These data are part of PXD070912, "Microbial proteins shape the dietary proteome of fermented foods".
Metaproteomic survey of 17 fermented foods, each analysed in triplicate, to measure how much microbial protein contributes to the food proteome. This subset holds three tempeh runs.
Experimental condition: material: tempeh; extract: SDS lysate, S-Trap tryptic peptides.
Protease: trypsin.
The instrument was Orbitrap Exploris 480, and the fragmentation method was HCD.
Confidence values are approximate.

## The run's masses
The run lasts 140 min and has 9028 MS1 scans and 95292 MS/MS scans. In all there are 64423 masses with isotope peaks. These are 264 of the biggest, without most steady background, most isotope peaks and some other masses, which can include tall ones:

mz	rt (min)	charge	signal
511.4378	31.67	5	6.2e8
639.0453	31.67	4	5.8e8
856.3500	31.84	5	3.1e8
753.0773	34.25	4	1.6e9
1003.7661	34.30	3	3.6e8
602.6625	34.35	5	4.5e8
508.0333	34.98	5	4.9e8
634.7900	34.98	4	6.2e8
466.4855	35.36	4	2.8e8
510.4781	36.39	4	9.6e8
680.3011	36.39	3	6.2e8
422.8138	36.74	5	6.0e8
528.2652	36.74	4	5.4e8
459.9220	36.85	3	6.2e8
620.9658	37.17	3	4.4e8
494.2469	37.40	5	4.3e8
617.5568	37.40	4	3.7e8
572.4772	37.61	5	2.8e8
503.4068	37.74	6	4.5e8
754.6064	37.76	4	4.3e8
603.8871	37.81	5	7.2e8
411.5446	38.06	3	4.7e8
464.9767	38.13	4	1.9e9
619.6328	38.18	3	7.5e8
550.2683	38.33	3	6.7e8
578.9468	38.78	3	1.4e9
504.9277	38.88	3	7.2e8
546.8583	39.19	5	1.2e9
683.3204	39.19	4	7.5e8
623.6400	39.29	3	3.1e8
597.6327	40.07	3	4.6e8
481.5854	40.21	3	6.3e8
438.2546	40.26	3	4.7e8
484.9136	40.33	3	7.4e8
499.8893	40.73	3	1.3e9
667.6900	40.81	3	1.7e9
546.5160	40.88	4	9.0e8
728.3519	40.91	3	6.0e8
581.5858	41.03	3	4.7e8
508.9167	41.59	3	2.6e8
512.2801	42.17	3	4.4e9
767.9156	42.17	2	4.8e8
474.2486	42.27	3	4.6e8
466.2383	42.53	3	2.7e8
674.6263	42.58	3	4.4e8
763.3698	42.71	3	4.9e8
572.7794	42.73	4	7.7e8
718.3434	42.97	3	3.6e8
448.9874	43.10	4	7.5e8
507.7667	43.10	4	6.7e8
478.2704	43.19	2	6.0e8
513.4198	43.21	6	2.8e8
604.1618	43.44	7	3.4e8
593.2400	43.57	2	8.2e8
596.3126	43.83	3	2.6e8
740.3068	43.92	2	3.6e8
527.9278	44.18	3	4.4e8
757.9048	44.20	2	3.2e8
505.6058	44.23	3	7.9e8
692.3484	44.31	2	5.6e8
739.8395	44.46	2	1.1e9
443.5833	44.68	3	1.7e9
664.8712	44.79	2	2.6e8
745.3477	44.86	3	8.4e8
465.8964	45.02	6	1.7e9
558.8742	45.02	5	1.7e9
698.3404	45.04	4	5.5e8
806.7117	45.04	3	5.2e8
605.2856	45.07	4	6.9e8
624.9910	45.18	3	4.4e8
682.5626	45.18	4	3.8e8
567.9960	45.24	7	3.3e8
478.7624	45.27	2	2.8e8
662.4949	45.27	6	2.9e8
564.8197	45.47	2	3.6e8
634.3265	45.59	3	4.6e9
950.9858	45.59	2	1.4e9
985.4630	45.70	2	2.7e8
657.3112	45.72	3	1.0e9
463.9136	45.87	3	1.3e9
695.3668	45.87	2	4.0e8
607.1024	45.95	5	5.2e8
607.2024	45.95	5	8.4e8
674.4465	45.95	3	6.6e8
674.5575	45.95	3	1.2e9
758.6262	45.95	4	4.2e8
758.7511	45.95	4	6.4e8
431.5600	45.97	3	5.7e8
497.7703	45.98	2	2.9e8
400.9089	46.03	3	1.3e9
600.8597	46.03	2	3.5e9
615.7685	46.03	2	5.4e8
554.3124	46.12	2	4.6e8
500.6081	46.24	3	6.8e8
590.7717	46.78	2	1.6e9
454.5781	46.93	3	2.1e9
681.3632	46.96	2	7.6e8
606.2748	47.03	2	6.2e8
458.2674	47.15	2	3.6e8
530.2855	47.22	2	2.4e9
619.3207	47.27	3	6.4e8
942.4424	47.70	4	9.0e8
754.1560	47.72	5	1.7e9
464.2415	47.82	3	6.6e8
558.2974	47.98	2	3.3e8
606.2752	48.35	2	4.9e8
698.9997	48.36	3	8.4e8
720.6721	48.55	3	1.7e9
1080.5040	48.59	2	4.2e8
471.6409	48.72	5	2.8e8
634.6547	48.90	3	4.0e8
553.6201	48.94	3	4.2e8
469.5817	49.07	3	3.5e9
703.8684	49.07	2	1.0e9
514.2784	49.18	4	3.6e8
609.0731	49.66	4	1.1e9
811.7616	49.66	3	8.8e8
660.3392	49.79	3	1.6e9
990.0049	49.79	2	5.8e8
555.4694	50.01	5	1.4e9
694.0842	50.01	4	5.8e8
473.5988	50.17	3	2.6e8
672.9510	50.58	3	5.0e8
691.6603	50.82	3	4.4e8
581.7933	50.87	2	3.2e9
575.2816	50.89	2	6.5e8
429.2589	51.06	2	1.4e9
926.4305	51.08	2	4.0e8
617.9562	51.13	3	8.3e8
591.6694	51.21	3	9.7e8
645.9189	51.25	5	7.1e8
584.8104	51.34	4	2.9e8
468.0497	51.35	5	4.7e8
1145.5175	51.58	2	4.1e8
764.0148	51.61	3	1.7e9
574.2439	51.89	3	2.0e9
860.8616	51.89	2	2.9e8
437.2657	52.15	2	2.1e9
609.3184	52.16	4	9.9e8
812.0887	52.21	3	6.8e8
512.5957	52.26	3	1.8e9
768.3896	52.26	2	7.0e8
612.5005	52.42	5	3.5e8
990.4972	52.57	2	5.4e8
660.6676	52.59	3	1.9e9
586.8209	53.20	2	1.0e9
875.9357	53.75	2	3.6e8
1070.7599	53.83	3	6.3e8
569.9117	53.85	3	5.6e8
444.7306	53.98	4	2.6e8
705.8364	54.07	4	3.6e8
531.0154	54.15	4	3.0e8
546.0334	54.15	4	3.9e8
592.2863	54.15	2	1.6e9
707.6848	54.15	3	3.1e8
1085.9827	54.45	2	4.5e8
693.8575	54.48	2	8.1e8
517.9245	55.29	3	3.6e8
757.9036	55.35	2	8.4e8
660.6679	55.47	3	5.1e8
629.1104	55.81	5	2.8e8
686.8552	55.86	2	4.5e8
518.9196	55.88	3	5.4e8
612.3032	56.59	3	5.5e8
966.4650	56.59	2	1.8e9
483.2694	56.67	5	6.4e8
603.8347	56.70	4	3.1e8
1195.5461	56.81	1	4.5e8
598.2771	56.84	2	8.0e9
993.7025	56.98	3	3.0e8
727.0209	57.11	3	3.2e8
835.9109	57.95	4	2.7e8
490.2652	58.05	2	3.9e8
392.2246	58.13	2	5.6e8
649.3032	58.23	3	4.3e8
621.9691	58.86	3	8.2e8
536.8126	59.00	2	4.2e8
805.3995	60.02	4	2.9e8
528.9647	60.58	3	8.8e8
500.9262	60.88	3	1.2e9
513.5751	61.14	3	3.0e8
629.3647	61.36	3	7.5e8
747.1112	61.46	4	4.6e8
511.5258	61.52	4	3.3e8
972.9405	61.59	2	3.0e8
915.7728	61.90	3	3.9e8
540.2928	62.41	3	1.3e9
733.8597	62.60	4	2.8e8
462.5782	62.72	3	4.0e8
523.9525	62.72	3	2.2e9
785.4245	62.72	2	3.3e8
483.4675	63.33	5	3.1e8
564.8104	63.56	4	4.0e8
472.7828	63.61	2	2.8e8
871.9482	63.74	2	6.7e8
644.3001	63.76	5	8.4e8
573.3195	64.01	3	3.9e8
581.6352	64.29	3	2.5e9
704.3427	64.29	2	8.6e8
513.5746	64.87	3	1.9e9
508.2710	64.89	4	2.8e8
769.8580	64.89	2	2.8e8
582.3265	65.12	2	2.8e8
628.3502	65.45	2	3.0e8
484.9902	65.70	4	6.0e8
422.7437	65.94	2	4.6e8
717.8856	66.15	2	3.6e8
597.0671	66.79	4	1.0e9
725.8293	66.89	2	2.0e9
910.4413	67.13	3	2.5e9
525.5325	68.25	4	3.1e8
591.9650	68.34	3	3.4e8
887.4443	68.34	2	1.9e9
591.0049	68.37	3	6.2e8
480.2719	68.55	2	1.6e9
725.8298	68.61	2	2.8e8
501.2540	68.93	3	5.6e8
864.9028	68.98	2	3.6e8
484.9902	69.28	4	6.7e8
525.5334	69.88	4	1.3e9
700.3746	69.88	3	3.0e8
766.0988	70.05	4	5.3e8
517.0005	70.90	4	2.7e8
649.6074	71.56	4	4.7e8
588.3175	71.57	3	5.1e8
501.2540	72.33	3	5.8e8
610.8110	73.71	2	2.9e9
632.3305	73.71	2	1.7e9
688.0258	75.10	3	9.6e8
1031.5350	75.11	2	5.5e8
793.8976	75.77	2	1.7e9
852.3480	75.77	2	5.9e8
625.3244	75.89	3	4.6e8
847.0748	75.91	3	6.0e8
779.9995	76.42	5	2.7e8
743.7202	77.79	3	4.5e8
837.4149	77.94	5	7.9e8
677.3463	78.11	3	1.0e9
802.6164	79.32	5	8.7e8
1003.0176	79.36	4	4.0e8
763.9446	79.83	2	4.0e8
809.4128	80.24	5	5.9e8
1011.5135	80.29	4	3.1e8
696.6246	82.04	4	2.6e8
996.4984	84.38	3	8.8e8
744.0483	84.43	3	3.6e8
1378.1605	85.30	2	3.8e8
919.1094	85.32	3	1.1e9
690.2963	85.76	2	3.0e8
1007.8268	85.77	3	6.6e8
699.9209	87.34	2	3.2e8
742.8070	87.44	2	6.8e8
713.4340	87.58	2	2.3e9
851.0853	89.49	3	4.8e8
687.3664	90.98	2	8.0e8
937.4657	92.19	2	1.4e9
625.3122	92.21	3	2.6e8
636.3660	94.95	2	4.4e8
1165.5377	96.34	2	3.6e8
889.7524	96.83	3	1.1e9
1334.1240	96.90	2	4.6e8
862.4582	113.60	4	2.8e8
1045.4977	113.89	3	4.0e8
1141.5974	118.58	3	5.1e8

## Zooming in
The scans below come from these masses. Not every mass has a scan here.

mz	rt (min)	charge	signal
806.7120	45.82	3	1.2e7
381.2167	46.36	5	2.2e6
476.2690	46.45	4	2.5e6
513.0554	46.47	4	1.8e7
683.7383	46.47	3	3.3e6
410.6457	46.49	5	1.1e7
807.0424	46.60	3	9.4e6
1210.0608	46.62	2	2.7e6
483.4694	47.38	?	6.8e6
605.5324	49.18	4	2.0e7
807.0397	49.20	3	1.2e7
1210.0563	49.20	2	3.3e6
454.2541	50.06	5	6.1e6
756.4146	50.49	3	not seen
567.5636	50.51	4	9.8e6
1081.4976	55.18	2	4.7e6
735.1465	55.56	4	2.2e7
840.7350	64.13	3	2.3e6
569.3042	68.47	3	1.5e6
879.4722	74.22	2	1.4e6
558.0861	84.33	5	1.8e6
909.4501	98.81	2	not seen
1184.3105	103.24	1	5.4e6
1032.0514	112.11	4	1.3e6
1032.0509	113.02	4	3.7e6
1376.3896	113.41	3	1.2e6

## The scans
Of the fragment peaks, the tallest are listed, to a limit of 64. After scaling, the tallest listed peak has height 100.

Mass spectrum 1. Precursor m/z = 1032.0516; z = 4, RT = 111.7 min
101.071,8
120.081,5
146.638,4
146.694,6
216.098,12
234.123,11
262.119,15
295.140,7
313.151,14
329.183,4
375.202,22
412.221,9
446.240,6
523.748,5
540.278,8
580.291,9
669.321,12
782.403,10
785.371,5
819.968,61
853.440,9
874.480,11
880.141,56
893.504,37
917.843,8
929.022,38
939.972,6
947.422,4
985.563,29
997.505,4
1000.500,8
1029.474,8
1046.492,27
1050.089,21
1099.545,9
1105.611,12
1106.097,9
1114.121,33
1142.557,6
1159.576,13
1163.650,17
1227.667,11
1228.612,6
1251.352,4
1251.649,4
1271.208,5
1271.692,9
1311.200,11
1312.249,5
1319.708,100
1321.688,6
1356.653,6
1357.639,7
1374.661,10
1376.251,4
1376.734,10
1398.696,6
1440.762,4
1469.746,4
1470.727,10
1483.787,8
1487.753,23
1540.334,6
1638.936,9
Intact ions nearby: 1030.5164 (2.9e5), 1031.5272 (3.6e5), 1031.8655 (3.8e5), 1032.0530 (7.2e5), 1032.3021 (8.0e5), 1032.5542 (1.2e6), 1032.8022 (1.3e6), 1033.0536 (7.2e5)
Fragment matches:
  101.071 imm. Q
  120.081 imm. F
  216.098 int. SQ
  234.123 a2+
  262.119 b2+
  295.140 int. PSQ-H2O
  313.151 int. PSQ
  329.183 int. ISQ
  375.202 b3+
  412.221 int. PSQV
  446.240 b4+
  540.278 int. PSQVQ
  669.321 int. PSQVQE
  819.968 y15++
  880.141 y24+++
  893.504 y16++
  917.843 y25+++
  929.022 y17++
  947.422 b9+
  985.563 y18++
  1029.474 b10-NH3+
  1046.492 b10+
  1050.089 y19++
  1105.611 y20-NH3++
  1114.121 y20++
  1142.557 b11-NH3+
  1159.576 b11+
  1163.650 y21++
  1227.667 y22++
  1271.208 y23++
  1311.200 y24-NH3++
  1319.708 y24++
  1356.653 b13-H2O+
  1357.639 b13-NH3+
  1374.661 b13+
  1376.251 y25++
  1469.746 b14-H2O+
  1470.727 b14-NH3+
  1487.753 b14+
  1540.334 y28++
  1638.936 y15+
ID: NFLAGSQDNVISQIPSQVQELAFPGSAQAVEKLLKNQR 0.90

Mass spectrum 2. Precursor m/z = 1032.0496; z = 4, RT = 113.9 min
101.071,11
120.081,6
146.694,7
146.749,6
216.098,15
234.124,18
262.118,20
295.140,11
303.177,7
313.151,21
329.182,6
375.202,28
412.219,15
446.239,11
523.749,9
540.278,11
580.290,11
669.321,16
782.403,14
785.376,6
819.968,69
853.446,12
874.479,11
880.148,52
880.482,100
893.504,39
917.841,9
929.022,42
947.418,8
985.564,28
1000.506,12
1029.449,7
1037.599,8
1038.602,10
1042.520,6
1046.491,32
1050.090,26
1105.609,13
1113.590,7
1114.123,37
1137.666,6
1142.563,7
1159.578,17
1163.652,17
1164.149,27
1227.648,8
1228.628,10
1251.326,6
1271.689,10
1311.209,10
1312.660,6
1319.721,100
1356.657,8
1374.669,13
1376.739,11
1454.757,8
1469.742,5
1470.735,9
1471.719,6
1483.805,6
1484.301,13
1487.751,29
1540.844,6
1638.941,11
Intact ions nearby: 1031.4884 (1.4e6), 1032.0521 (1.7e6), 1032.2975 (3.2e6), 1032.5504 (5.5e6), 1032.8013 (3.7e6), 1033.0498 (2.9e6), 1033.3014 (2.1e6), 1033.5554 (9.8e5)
The same precursor as scan 1, but 2 min later. Recurring here: scan 1's y17++, y18++, y19++, y20++, y21++, y24++, y24+++ and y25+++.
Fragment matches:
  101.071 imm. Q
  120.081 imm. F
  216.098 int. SQ
  234.124 a2+
  262.118 b2+
  295.140 int. PSQ-H2O
  303.177 y2+
  313.151 int. PSQ
  329.182 int. ISQ
  375.202 b3+
  412.219 int. PSQV
  446.239 b4+
  540.278 int. PSQVQ
  669.321 int. PSQVQE
  819.968 y15++
  880.148 y24+++
  880.482 y24+++ iso1
  893.504 y16++
  917.841 y25+++
  929.022 y17++
  947.418 b9+
  985.564 y18++
  1046.491 b10+
  1050.090 y19++
  1105.609 y20-NH3++
  1114.123 y20++
  1159.578 b11+
  1163.652 y21++
  1164.149 y21++ iso1
  1311.209 y24-NH3++
  1319.721 y24++
  1356.657 b13-H2O+
  1374.669 b13+
  1469.742 b14-H2O+
  1470.735 b14-NH3+
  1483.805 y27++
  1484.301 y27++ iso1
  1487.751 b14+
  1638.941 y15+
ID: NFLAGSQDNVISQIPSQVQELAFPGSAQAVEKLLKNQR 0.90

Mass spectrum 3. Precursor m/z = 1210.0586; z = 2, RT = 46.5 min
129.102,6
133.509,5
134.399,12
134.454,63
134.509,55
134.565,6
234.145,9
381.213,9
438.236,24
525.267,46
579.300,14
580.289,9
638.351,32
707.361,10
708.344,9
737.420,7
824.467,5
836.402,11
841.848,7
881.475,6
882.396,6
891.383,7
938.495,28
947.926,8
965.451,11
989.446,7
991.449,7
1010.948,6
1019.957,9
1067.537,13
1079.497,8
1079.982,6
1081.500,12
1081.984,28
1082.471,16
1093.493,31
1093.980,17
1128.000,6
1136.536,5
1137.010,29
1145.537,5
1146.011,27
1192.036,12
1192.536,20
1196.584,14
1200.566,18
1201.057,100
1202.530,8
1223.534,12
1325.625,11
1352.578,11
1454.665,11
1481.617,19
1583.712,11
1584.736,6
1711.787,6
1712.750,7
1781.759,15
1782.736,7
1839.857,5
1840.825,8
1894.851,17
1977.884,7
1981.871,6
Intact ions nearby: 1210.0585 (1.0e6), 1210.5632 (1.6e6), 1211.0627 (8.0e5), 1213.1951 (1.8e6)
Fragment matches:
  129.102 y1-H2O+
  234.145 y2+
  381.213 y3+
  438.236 y4+
  525.267 y5+
  579.300 b5+
  638.351 y6+
  707.361 b6+
  737.420 y7+
  836.402 b7+
  841.848 b15++
  881.475 y9+
  891.383 b16++
  938.495 y10+
  947.926 b17++
  965.451 b8+
  989.446 y18++
  991.449 b18++
  1010.948 b19-H2O++
  1019.957 b19++
  1067.537 y11+
  1081.984 y20++
  1093.493 b20++
  1128.000 b21-H2O++
  1137.010 b21++
  1146.011 y21++
  1196.584 y12+
  1201.057 parent-H2O++
  1223.534 b10+
  1325.625 y13+
  1352.578 b11+
  1454.665 y14+
  1481.617 b12+
  1583.712 y15+
  1712.750 y16+
  1781.759 b16+
  1840.825 y17+
  1894.851 b17+
  1977.884 y18+
  1981.871 b18+
ID: KQGQHQQ(+0.98)EEEEEGGSVLSGFSK 0.70 / KQGQHQ(+0.98)QEEEEEGGSVLSGFSK 0.30
Too few site-determining ions to place the modification firmly.

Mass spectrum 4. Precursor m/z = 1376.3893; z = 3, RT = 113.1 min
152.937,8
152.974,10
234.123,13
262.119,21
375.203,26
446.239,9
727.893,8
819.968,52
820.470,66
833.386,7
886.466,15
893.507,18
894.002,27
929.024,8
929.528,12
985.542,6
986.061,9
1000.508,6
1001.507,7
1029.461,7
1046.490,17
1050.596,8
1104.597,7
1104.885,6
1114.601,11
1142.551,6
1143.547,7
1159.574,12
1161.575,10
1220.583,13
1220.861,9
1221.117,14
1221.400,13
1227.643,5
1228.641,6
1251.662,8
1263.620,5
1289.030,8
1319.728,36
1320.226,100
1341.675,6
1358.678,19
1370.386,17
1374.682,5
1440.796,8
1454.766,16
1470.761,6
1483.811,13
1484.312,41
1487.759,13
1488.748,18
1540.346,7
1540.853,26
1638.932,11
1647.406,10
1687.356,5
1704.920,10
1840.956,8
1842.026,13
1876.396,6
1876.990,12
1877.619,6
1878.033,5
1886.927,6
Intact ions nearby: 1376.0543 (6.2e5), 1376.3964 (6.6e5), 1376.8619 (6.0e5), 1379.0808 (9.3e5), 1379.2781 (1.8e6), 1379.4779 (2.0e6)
Fragment matches:
  234.123 a2+
  262.119 b2+
  375.203 b3+
  446.239 b4+
  819.968 y15++
  820.470 y15++ iso1
  833.386 b8+
  893.507 y16++
  894.002 y16++ iso1
  929.024 y17++
  929.528 y17++ iso1
  1029.461 b10-NH3+
  1046.490 b10+
  1142.551 b11-NH3+
  1143.547 b11-NH3+ iso1
  1159.574 b11+
  1289.030 y36+++
  1320.226 y24++
  1370.386 parent-NH3+++
  1374.682 b13+
  1440.796 y26++
  1484.312 y27++
  1487.759 b14+
  1540.853 y28++
  1638.932 y15+
  1647.406 y30++
  1704.920 y31++
  1840.956 y34++
ID: NFLAGSQDNVISQIPSQ(+0.98)VQELAFPGSAQAVEKLLKNQR isolated at M+1 0.90

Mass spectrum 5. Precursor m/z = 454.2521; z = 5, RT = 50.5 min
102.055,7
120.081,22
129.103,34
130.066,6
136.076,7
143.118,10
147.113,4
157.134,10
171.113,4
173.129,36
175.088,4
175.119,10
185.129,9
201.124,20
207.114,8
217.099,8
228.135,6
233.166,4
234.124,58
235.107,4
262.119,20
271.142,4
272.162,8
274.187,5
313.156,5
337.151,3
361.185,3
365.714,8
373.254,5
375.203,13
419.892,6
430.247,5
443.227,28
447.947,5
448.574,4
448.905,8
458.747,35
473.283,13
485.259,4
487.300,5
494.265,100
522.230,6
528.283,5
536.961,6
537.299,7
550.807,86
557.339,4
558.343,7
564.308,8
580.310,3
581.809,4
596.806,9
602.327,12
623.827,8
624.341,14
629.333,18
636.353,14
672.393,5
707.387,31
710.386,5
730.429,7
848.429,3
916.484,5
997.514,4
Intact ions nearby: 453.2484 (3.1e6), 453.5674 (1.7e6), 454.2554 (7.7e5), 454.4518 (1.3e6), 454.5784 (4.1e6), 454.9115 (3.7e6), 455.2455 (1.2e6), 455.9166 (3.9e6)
Fragment matches:
  102.055 imm. E
  129.103 y1-H2O+
  143.118 a2+
  147.113 y1+
  171.113 b2+
  528.283 b5+
  564.308 y11++
  624.341 b6-NH3+
ID: GLKDNIEEKLPAGEGVVKENK 0.60 / none of these 0.40
Probably co-isolated: NFLAGEKDNVVR, charge 3, m/z 454.58; its peaks: y1+ 175.119, b2+ 262.119, y2+ 274.187, y3+ 373.254, b3+ 375.203, y4+ 487.300, y5+ 602.327, y8+ 916.484

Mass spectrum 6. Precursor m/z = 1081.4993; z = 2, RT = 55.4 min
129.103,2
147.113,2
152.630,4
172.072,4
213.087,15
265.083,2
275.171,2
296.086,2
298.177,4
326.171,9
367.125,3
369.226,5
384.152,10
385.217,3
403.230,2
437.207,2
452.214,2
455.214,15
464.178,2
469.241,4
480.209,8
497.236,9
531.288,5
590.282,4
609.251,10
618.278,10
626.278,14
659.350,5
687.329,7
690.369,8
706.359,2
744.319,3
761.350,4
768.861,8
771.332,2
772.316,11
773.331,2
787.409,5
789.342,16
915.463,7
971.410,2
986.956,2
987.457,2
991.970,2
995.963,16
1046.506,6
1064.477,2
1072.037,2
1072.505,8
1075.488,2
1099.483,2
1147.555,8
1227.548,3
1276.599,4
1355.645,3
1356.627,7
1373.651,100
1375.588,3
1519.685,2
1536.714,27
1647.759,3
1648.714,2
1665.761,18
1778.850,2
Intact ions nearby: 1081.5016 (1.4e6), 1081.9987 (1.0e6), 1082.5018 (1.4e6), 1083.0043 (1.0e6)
Fragment matches:
  129.103 y1-H2O+
  147.113 y1+
  172.072 b2+
  213.087 int. PD
  275.171 y2+
  326.171 int. PDI
  367.125 b4-NH3+
  384.152 b4+
  385.217 y3-H2O+
  403.230 y3+
  455.214 int. PDIE
  469.241 a5+
  480.209 b5-NH3+
  497.236 b5+
  531.288 y4+
  609.251 b6-NH3+
  618.278 int. PDIEY
  626.278 b6+
  659.350 y5+
  687.329 y11++
  761.350 a7+
  768.861 y12++
  771.332 b7-H2O+
  772.316 b7-NH3+
  787.409 y6+
  789.342 b7+
  915.463 y7+
  986.956 y16-H2O++
  987.457 y16-NH3++
  995.963 y16++
  1046.506 y8+
  1147.555 y9+
  1276.599 y10+
  1355.645 y11-H2O+
  1356.627 y11-NH3+
  1373.651 y11+
  1375.588 b12+
  1519.685 y12-NH3+
  1536.714 y12+
  1647.759 y13-H2O+
  1665.761 y13+
  1778.850 y14+
ID: GNPDIEYPETMQQQQQQK 0.99

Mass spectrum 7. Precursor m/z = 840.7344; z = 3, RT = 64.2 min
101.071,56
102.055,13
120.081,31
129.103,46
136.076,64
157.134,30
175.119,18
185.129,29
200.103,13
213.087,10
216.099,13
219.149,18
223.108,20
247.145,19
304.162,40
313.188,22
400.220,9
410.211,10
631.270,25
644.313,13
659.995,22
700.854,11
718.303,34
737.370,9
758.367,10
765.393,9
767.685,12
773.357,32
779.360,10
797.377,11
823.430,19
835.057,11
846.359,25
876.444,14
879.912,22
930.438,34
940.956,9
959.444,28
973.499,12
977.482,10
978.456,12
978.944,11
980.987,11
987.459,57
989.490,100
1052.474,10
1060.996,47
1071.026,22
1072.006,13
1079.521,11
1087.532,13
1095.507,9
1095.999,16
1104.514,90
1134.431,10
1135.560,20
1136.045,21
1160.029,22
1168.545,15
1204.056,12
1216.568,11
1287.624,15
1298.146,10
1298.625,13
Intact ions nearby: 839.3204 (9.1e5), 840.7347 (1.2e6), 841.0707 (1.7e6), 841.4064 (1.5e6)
Fragment matches:
  101.071 imm. Q
  102.055 imm. E
  120.081 imm. F
  157.134 a2+
  175.119 y1+
  185.129 b2+
  200.103 int. AQ
  213.087 int. PD
  216.099 int. QS
  304.162 y2+
  313.188 b3+
  400.220 b4+
  631.270 y5+
  644.313 y11++
  700.854 y12++
  718.303 y6+
  758.367 y13++
  779.360 y20+++
  835.057 parent-NH3+++
  846.359 y7+
  879.912 y15++
  930.438 y16++
  959.444 y8+
  978.456 y17-H2O++
  978.944 y17-NH3++
  987.459 y17++
  1052.474 y18-NH3++
  1060.996 y18++
  1087.532 y9+
  1095.507 y19-H2O++
  1095.999 y19-NH3++
  1104.514 y19++
  1160.029 y20-NH3++
  1168.545 y20++
  1204.056 y21++
  1287.624 y11+
ID: LAQSFNTNEDIAEKLQSPDDER 0.99

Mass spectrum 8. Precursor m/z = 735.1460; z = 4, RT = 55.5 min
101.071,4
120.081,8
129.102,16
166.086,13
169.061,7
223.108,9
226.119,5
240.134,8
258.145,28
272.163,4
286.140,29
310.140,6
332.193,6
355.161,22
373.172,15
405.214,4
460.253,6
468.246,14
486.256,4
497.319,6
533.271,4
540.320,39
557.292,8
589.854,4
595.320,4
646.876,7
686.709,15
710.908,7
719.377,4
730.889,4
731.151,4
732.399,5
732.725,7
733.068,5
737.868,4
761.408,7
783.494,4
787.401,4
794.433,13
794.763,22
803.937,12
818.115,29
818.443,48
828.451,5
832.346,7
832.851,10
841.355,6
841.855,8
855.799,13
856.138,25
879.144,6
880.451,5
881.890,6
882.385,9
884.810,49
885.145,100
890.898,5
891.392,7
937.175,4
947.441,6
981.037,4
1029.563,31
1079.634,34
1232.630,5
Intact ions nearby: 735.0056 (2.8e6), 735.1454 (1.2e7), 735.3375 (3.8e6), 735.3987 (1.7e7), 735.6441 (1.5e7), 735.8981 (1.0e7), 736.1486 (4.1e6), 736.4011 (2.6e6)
Fragment matches:
  101.071 imm. Q
  169.061 b2-H2O+
  226.119 int. PQ
  258.145 a3+
  272.163 int. SLA
  286.140 b3+
  355.161 b4-H2O+
  373.172 b4+
  468.246 b5-H2O+
  486.256 b5+
  497.319 y4+
  540.320 y10++
  557.292 b6+
  589.854 y11++
  646.876 y12++
  686.709 y20+++
  710.908 y13++
  730.889 parent-NH3++++
  732.399 y21+++
  761.408 y22+++
  783.494 y7+
  794.433 y23+++
  794.763 y23+++ iso1
  803.937 y15++
  818.115 y24+++
  818.443 y24+++ iso1
  855.799 y25+++
  856.138 y25+++ iso1
  880.451 b9+
  884.810 y26+++
  885.145 y26+++ iso1
  981.037 y19++
  1029.563 y20++
  1079.634 y10+
  1232.630 b13+
ID: (+42.01)-SGVSLAVSHPPASVGEQNVPQAGTKPKPR 0.99

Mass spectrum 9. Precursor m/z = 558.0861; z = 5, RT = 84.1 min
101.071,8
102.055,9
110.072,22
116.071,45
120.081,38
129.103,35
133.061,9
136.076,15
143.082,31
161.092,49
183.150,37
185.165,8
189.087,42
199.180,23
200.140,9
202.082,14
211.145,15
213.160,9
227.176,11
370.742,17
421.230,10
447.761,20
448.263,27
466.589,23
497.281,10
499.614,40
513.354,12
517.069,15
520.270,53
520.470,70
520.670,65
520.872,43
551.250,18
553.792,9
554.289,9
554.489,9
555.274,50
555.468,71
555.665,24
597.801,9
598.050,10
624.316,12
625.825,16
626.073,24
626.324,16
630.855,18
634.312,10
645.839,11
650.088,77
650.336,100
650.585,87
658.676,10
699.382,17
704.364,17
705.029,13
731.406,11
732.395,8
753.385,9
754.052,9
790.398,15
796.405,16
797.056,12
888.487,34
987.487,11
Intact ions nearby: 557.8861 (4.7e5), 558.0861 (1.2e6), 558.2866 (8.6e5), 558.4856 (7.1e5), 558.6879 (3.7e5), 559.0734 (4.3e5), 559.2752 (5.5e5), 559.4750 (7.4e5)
Fragment matches: nothing assigned
ID: none found

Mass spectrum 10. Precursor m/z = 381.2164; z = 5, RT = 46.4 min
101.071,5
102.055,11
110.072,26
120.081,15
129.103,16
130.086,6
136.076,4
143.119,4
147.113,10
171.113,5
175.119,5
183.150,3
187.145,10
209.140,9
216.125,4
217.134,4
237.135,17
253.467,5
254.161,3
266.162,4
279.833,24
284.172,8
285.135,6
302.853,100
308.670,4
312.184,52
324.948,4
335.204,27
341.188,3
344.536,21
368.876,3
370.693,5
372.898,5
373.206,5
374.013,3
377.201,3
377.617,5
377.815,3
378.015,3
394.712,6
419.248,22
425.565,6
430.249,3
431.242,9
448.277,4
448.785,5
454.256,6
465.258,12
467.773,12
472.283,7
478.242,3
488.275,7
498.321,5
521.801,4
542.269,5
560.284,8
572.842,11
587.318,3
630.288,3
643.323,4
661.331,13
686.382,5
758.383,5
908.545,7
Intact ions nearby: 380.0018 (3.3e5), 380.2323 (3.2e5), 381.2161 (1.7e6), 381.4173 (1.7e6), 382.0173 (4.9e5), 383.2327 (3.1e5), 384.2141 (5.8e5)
Fragment matches:
  102.055 imm. E
  110.072 imm. H
  120.081 imm. F
  129.103 y1-H2O+
  130.086 y1-NH3+
  147.113 y1+
  209.140 a2+
  216.125 y3++
  237.135 b2+
  253.467 y6+++
  254.161 int. RP
  266.162 y2-H2O+
  279.833 b7+++
  284.172 y2+
  285.135 int. FH
  312.184 b8+++
  344.536 b9+++
  370.693 y6-H2O++
  377.617 parent-H2O^5
  377.815 parent-NH3^5
  378.015 parent-NH3^5 iso1
  419.248 b7++
  431.242 y3+
  467.773 b8++
  488.275 int. HRPP
  542.269 y4-H2O+
  560.284 y4+
  572.842 b10++
  643.323 y5-H2O+
  661.331 y5+
  758.383 y6+
ID: HVPLHRPPPLPTEFHK 0.99

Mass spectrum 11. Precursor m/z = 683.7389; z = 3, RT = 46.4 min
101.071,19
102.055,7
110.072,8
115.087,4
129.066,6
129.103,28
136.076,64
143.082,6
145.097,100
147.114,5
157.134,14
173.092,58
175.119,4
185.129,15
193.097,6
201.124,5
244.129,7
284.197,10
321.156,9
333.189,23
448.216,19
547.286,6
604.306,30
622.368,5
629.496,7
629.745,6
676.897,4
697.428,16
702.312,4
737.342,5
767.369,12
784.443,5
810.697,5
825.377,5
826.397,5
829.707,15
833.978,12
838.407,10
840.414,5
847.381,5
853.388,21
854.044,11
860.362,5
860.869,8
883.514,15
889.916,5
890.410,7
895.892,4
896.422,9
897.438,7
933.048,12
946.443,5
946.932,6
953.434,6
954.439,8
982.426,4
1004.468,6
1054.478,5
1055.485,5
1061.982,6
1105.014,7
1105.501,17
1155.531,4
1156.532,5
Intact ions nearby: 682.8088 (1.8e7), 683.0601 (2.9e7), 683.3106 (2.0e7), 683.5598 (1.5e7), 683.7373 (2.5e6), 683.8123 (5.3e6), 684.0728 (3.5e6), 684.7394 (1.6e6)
Fragment matches:
  102.055 imm. E
  129.103 y1-H2O+
  147.114 y1+
  157.134 a2+
  185.129 b2+
  284.197 b3+
  622.368 y16+++
  676.897 b12++
  697.428 y6+
  784.443 y13++
  833.978 y14++
  883.514 y15++
  933.048 y16++
ID: ALVVVEKENEKIPEPVKK 0.90
Probably co-isolated: TAAGGYSDDINKQHDTTNAYGVDTGR, charge 4, m/z 682.56; its peaks: b2+ 173.092, y1+ 175.119, b3+ 244.129, y3+ 333.189, y4+ 448.216, y5+ 547.286, y6+ 604.306, y7+ 767.369, y8+ 838.407

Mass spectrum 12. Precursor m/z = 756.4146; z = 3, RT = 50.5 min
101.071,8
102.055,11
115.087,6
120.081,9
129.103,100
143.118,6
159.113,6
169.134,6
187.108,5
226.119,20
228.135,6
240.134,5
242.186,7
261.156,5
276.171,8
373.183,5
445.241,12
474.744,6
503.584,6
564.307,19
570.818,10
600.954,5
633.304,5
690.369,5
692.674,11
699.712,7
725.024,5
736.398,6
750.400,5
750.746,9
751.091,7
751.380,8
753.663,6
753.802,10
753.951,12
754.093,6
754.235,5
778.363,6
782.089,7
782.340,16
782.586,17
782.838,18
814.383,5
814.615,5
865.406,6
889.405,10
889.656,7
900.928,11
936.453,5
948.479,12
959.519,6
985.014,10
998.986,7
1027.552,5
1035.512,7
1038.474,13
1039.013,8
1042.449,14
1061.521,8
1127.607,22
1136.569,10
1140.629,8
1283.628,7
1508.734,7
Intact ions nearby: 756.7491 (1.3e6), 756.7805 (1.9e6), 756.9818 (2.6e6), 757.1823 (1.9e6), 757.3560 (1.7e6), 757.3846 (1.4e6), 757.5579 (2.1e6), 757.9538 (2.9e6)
Fragment matches:
  102.055 imm. E
  129.103 y1-H2O+
  143.118 a2+
  261.156 y2+
  564.307 y11++
  570.818 b10++
  699.712 y19+++
  750.746 parent-NH3+++
  959.519 y9+
  985.014 y18++
  1027.552 b9+
  1127.607 y11+
  1140.629 b10+
ID: GLKDNIEEKLPAGEGVVKENK 0.90
Probably co-isolated: KFPPQQQQTQPGKEHAMNPVPQFTSPDYKPSNK, charge 5, m/z 756.78; its peaks: b2+ 276.171, y4+ 445.241, y6+ 736.398, y8+ 948.479, y9+ 1035.512, y11+ 1283.628, y13+ 1508.734

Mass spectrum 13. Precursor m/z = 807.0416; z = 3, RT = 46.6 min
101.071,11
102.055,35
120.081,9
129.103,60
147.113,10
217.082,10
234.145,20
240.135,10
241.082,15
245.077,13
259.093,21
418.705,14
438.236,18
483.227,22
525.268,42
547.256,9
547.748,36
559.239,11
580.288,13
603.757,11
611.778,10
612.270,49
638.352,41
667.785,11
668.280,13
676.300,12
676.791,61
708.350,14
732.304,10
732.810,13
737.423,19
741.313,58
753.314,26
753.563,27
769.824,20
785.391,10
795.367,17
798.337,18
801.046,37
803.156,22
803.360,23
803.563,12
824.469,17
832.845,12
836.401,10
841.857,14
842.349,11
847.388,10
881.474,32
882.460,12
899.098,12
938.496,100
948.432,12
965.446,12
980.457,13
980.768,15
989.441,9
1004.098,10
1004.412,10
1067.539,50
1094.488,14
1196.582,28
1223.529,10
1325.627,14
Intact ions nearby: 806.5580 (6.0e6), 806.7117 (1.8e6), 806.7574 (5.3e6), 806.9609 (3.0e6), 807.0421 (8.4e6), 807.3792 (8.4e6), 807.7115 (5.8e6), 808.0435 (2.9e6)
Fragment matches:
  101.071 imm. Q
  102.055 imm. E
  120.081 b2-H2O++
  129.103 y1-H2O+
  147.113 y1+
  234.145 y2+
  240.135 b2-NH3+
  241.082 int. EE-H2O
  259.093 int. EE
  418.705 b7++
  438.236 y4+
  483.227 b8++
  525.268 y5+
  547.748 b9++
  580.288 b5+
  603.757 b10-NH3++
  612.270 b10++
  638.352 y6+
  667.785 b11-H2O++
  668.280 b11-NH3++
  676.791 b11++
  708.350 b6+
  732.304 b12-H2O++
  732.810 b12-H2O++ iso1
  737.423 y7+
  741.313 b12++
  769.824 b13++
  798.337 b14++
  832.845 b15-H2O++
  836.401 b7+
  841.857 b15++
  847.388 y16-H2O++
  881.474 y9+
  938.496 y10+
  965.446 b8+
  1067.539 y11+
  1094.488 b9+
  1196.582 y12+
  1223.529 b10+
  1325.627 y13+
ID: KQGQ(+0.98)HQQEEEEEGGSVLSGFSK 0.45 / KQ(+0.98)GQHQQEEEEEGGSVLSGFSK 0.30 / KQGQHQ(+0.98)QEEEEEGGSVLSGFSK 0.15
Too few site-determining ions to place the modification firmly.

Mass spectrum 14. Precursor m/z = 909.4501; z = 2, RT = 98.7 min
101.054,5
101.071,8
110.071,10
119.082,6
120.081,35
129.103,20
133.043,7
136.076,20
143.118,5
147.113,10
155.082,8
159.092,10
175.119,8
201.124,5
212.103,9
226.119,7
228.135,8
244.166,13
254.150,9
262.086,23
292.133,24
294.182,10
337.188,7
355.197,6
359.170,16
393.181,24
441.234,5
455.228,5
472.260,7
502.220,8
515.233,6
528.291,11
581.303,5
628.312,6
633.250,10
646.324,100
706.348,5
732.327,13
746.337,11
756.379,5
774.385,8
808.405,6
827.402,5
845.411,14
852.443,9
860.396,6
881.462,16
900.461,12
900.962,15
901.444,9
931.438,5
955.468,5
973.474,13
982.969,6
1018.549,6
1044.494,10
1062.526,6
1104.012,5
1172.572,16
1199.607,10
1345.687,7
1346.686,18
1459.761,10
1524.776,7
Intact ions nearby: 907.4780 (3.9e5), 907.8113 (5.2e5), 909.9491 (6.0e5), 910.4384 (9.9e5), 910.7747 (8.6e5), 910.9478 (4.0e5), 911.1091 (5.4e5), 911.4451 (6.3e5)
Fragment matches:
  101.071 imm. Q
  133.043 imm. C(cam)
  201.124 b2+
  254.150 int. PGV
  292.133 y2+
  355.197 int. PGVT
  393.181 y3+
  472.260 int. LMVQ
  502.220 b5+
  515.233 int. PGVTC(+57.02)
  628.312 y6-H2O+
  646.324 y6+
  746.337 b7+
  756.379 y7-H2O+
  774.385 y7+
  827.402 b8-H2O+
  845.411 b8+
  955.468 b9-H2O+
  973.474 b9+
  1044.494 b10+
  1172.572 b11+
ID: ISGEDLMVQAQPGVTC(+57.02)L 0.99

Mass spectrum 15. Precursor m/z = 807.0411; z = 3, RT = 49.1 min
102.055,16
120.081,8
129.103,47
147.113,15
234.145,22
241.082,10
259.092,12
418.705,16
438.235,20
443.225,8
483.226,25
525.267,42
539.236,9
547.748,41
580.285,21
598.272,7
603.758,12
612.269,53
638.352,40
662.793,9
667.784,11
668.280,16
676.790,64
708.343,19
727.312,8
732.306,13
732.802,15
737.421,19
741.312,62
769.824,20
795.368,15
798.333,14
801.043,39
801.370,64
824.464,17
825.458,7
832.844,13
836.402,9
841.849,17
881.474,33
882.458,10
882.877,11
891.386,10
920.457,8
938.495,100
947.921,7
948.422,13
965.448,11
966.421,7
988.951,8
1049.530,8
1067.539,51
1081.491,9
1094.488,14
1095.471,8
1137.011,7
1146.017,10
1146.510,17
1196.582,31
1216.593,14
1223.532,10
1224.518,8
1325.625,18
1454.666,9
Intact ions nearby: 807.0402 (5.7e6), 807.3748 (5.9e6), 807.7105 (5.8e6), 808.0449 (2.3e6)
Fragment matches:
  102.055 imm. E
  120.081 imm. F
  129.103 y1-H2O+
  147.113 y1+
  234.145 y2+
  241.082 int. EE-H2O
  259.092 int. EE
  418.705 b7++
  438.235 y4+
  443.225 b4+
  483.226 b8++
  525.267 y5+
  539.236 b9-NH3++
  547.748 b9++
  580.285 b5+
  603.758 b10-NH3++
  612.269 b10++
  638.352 y6+
  667.784 b11-H2O++
  668.280 b11-NH3++
  676.790 b11++
  708.343 b6+
  732.306 b12-H2O++
  732.802 b12-NH3++
  737.421 y7+
  741.312 b12++
  769.824 b13++
  798.333 b14++
  801.043 parent-H2O+++
  801.370 parent-NH3+++
  832.844 b15-H2O++
  836.402 b7+
  841.849 b15++
  881.474 y9+
  882.877 b16-NH3++
  891.386 b16++
  938.495 y10+
  947.921 b17++
  948.422 b8-NH3+
  965.448 b8+
  988.951 y18++
  1049.530 y11-H2O+
  1067.539 y11+
  1081.491 y20++
  1094.488 b9+
  1137.011 b21++
  1146.017 y21++
  1146.510 y21++ iso1
  1196.582 y12+
  1223.532 b10+
  1325.625 y13+
  1454.666 y14+
ID: KQ(+0.98)GQHQQEEEEEGGSVLSGFSK 0.90 / KQGQ(+0.98)HQQEEEEEGGSVLSGFSK 0.10
Too few site-determining ions to place the modification firmly.

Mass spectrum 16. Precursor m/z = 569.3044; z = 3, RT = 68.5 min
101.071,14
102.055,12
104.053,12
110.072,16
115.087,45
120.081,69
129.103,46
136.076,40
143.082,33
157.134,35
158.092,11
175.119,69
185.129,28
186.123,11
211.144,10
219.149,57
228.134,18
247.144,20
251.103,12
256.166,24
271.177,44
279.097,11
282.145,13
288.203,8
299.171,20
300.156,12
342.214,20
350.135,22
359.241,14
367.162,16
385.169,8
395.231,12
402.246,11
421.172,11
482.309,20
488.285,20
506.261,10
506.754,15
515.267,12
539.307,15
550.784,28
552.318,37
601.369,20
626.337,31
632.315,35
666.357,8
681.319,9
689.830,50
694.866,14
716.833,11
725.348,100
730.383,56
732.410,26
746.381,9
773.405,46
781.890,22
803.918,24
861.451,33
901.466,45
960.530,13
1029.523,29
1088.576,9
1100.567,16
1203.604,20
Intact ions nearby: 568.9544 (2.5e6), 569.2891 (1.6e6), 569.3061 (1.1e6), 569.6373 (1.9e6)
Fragment matches:
  101.071 imm. Q
  102.055 imm. E
  104.053 imm. M
  120.081 imm. F
  158.092 y1-NH3+
  175.119 y1+
  219.149 a2+
  247.144 b2+
  342.214 y3-NH3+
  359.241 y3+
  488.285 y4+
  601.369 y5+
  666.357 y11++
  694.866 y12++
  730.383 y13++
  732.410 y6+
  746.381 b7+
  803.918 y14++
  861.451 y7+
  1088.576 y9+
  1203.604 y10+
ID: VFAGKDQVEMLEIAR 0.99

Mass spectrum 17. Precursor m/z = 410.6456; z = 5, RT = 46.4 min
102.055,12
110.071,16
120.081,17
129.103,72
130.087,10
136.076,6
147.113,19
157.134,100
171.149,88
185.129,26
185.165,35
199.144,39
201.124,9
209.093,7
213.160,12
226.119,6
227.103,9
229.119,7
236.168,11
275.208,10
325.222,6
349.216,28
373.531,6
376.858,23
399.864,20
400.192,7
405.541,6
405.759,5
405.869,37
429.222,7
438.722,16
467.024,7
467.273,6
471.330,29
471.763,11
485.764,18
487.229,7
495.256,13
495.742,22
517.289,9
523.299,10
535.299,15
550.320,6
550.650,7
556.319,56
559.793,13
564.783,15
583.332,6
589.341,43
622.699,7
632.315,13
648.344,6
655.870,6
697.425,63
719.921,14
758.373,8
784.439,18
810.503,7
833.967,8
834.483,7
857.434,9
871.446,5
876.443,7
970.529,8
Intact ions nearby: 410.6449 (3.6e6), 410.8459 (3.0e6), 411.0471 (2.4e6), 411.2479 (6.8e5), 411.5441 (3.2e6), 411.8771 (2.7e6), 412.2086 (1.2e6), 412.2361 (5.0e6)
Same neutral mass as scan 11, at another charge and at about the same time. Recurring here: that scan's b2+, y1+, y6+, y13++ and y14++.
Fragment matches:
  102.055 imm. E
  129.103 y1-H2O+
  130.087 y1-NH3+
  147.113 y1+
  157.134 a2+
  171.149 int. VV-CO
  185.129 b2+
  185.165 int. LV-CO
  199.144 int. VV
  201.124 int. VE-CO
  209.093 int. PE-H2O
  213.160 int. LV
  227.103 int. PE
  229.119 int. VE
  236.168 y4++
  275.208 y2+
  325.222 int. PVK
  349.216 y6++
  405.759 y7++
  471.330 y4+
  523.299 y13+++
  556.319 y14+++
  589.341 y15+++
  655.870 y11++
  697.425 y6+
  719.921 y12++
  784.439 y13++
  810.503 y7+
  833.967 y14++
ID: ALVVVEKENEKIPEPVKK 0.99

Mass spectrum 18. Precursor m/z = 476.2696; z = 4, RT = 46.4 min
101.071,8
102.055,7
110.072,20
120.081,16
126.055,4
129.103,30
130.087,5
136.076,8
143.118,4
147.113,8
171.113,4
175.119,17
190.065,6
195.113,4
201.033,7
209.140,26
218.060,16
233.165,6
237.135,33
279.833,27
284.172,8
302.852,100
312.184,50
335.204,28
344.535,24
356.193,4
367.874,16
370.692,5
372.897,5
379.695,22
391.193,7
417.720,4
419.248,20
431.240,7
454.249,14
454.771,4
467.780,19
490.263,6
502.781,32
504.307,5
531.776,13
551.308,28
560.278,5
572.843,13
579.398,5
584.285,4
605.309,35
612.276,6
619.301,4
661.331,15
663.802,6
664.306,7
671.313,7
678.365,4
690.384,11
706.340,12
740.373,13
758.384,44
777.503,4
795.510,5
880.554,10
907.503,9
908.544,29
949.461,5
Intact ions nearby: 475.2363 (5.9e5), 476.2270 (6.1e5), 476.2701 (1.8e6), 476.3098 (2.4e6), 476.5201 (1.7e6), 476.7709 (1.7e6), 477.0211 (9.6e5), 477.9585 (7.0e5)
Same neutral mass as scan 10, in a different charge state and at about the same time. Recurring here: that scan's b9+++, b10++, y1+, y2+, y3+, y4+, y5+ and y6+.
Fragment matches:
  102.055 imm. E
  110.072 imm. H
  120.081 imm. F
  129.103 y1-H2O+
  130.087 y1-NH3+
  147.113 y1+
  195.113 int. PP
  209.140 a2+
  237.135 b2+
  279.833 b7+++
  284.172 y2+
  312.184 b8+++
  344.535 b9+++
  370.692 y6-H2O++
  379.695 y6++
  419.248 b7++
  431.240 y3+
  504.307 int. PLHR
  560.278 y4+
  572.843 b10++
  612.276 int. PTEFH
  661.331 y5+
  740.373 y6-H2O+
  758.384 y6+
ID: HVPLHRPPPLPTEFHK 0.99

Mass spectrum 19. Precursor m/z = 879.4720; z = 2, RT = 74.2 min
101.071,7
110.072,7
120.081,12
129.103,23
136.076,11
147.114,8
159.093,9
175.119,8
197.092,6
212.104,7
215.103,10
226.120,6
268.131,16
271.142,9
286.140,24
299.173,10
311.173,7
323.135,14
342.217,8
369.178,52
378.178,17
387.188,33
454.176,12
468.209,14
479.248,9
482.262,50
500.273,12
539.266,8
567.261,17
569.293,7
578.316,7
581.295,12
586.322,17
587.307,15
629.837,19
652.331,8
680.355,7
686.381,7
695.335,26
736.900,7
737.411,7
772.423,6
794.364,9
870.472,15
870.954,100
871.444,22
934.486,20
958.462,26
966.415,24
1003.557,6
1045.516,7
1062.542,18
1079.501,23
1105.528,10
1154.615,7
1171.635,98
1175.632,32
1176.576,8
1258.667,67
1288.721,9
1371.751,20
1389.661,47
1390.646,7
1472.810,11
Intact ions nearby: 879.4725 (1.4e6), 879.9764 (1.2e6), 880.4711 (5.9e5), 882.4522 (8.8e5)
Fragment matches:
  129.103 y1-H2O+
  147.114 y1+
  197.092 b2-H2O+
  215.103 b2+
  268.131 b3-H2O+
  286.140 b3+
  369.178 b4-H2O+
  387.188 b4+
  482.262 b5-H2O+
  500.273 b5+
  569.293 b6-H2O+
  586.322 y11++
  587.307 b6+
  629.837 y12++
  686.381 y13++
  736.900 y14++
  772.423 y15++
  870.472 parent-H2O++
  870.954 parent-NH3++
  1154.615 y11-NH3+
  1171.635 y11+
  1258.667 y12+
  1371.751 y13+
  1472.810 y14+
ID: (+42.01)-ATATLSPADADKLSNLK 0.90
Probably co-isolated: AAVGAPNVLGDC(+57.02)PFSQR, charge 2, m/z 879.93; its peaks: y1+ 175.119, b4+ 299.173, y6+ 794.364, y8+ 966.415, y9+ 1079.501, y12+ 1389.661

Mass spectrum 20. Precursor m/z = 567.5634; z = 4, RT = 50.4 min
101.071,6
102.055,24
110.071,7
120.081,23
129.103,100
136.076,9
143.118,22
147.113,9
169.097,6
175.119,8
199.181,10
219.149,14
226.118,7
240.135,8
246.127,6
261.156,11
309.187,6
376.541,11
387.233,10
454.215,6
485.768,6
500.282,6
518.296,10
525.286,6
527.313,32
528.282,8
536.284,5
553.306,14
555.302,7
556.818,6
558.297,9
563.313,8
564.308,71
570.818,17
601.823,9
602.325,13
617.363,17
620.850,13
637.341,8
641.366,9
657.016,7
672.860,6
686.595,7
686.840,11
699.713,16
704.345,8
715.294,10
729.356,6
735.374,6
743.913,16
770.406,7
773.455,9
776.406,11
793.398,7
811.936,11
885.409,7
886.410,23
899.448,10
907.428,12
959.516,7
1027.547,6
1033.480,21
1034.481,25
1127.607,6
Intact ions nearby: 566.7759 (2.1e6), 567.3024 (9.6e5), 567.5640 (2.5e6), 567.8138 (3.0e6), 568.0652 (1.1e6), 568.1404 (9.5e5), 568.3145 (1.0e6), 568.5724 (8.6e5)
Same neutral mass as scan 12, in a different charge state and at about the same time. Recurring here: scan 12's b9+, b10++, y2+, y9+, y11+, y11++ and y19+++.
Fragment matches:
  102.055 imm. E
  129.103 y1-H2O+
  143.118 a2+
  147.113 y1+
  226.118 int. PAG
  261.156 y2+
  309.187 y5++
  376.541 y11+++
  387.233 y7++
  500.282 y4-H2O+
  518.296 y4+
  528.282 b5+
  553.306 y20++++
  555.302 y11-H2O++
  563.313 parent-NH3++++
  564.308 y11++
  570.818 b10++
  617.363 y5+
  620.850 y12++
  641.366 b6+
  657.016 y18+++
  699.713 y19+++
  770.406 b7+
  773.455 y7+
  776.406 b15++
  899.448 b8+
  959.516 y9+
  1027.547 b9+
  1127.607 y11+
ID: GLKDNIEEKLPAGEGVVKENK 0.99

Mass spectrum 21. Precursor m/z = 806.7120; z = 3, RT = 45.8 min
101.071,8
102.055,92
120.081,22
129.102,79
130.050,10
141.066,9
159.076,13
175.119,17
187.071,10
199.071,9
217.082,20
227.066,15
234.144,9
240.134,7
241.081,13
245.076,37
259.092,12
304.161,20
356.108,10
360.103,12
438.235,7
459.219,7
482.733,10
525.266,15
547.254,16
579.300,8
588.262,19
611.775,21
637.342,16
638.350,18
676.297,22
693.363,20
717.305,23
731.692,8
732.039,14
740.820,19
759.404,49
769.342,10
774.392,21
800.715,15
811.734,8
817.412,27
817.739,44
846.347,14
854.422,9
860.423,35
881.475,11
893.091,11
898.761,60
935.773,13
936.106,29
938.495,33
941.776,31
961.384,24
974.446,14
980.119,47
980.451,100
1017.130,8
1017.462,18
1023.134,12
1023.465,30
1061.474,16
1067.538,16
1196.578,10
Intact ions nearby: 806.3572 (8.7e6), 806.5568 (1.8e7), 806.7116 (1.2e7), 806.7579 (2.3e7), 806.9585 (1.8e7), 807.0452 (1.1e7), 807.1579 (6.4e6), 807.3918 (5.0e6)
Against scan 15, the neutral mass is about 0.99 Da lighter. Recurring here: that scan's y2+, y4+, y5+, y6+, y9+, y10+, y11+ and y12+. Moved by the same mass, divided by the ion's charge: that scan's b5+ to 579.300, b8++ to 482.733, b9++ to 547.254, b10++ to 611.775, b11++ to 676.297.
Fragment matches:
  101.071 imm. Q
  102.055 imm. E
  120.081 b2-H2O++
  129.102 y1-H2O+
  234.144 y2+
  240.134 b2-NH3+
  438.235 y4+
  482.733 b8++
  525.266 y5+
  547.254 b9++
  579.300 b5+
  611.775 b10++
  638.350 y6+
  676.297 b11++
  740.820 b12++
  800.715 parent-H2O+++
  817.412 b7-H2O+
  881.475 y9+
  938.495 y10+
  1067.538 y11+
  1196.578 y12+
ID: KQGQHQQEEEEEGGSVLSGFSK 0.99

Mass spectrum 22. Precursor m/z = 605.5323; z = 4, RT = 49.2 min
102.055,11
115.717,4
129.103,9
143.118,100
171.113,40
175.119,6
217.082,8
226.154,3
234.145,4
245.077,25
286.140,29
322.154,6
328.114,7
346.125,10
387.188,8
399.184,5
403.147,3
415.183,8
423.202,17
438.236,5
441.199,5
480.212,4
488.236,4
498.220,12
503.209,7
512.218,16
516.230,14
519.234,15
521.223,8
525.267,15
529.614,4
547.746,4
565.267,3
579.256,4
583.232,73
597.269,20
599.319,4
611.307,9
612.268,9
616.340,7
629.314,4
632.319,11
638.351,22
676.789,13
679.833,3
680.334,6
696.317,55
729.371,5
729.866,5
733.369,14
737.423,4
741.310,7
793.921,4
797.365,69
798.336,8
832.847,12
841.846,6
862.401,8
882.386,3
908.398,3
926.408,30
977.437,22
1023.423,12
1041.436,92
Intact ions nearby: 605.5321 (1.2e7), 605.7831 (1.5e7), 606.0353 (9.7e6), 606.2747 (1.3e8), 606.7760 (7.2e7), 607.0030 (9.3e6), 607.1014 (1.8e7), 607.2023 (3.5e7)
Fragment matches:
  102.055 imm. E
  129.103 y1-H2O+
  234.145 y2+
  438.236 y4+
  525.267 y5+
  547.746 b9++
  612.268 b10++
  638.351 y6+
  676.789 b11++
  737.423 y7+
  741.310 b12++
  798.336 b14++
  832.847 b15-H2O++
  841.846 b15++
ID: KQGQHQ(+0.98)QEEEEEGGSVLSGFSK 0.25 / KQGQHQQ(+0.98)EEEEEGGSVLSGFSK 0.20 / KQ(+0.98)GQHQQEEEEEGGSVLSGFSK 0.20 / KQGQ(+0.98)HQQEEEEEGGSVLSGFSK 0.20
Too few site-determining ions to place the modification firmly.

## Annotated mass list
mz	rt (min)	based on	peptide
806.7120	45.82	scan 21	KQGQHQQEEEEEGGSVLSGFSK
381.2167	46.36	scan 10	HVPLHRPPPLPTEFHK
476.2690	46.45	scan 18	HVPLHRPPPLPTEFHK
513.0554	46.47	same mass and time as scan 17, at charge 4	ALVVVEKENEKIPEPVKK
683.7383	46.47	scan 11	ALVVVEKENEKIPEPVKK
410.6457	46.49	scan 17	ALVVVEKENEKIPEPVKK
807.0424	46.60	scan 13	KQGQ(+0.98)HQQEEEEEGGSVLSGFSK (site uncertain)
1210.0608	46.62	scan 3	KQGQHQQ(+0.98)EEEEEGGSVLSGFSK (site uncertain)
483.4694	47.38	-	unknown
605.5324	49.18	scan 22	KQGQHQ(+0.98)QEEEEEGGSVLSGFSK (site uncertain)
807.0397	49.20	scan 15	KQ(+0.98)GQHQQEEEEEGGSVLSGFSK (site uncertain)
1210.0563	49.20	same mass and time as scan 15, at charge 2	KQ(+0.98)GQHQQEEEEEGGSVLSGFSK (site uncertain)
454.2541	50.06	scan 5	GLKDNIEEKLPAGEGVVKENK (uncertain)
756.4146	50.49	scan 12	GLKDNIEEKLPAGEGVVKENK
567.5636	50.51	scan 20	GLKDNIEEKLPAGEGVVKENK
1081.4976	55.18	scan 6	GNPDIEYPETMQQQQQQK
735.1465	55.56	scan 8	(+42.01)-SGVSLAVSHPPASVGEQNVPQAGTKPKPR
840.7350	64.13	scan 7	LAQSFNTNEDIAEKLQSPDDER
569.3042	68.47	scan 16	VFAGKDQVEMLEIAR
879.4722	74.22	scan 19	(+42.01)-ATATLSPADADKLSNLK
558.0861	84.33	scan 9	unknown
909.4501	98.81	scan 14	ISGEDLMVQAQPGVTC(+57.02)L
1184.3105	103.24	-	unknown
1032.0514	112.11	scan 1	NFLAGSQDNVISQIPSQVQELAFPGSAQAVEKLLKNQR
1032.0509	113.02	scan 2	NFLAGSQDNVISQIPSQVQELAFPGSAQAVEKLLKNQR
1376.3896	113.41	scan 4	NFLAGSQDNVISQIPSQ(+0.98)VQELAFPGSAQAVEKLLKNQR isolated at M+1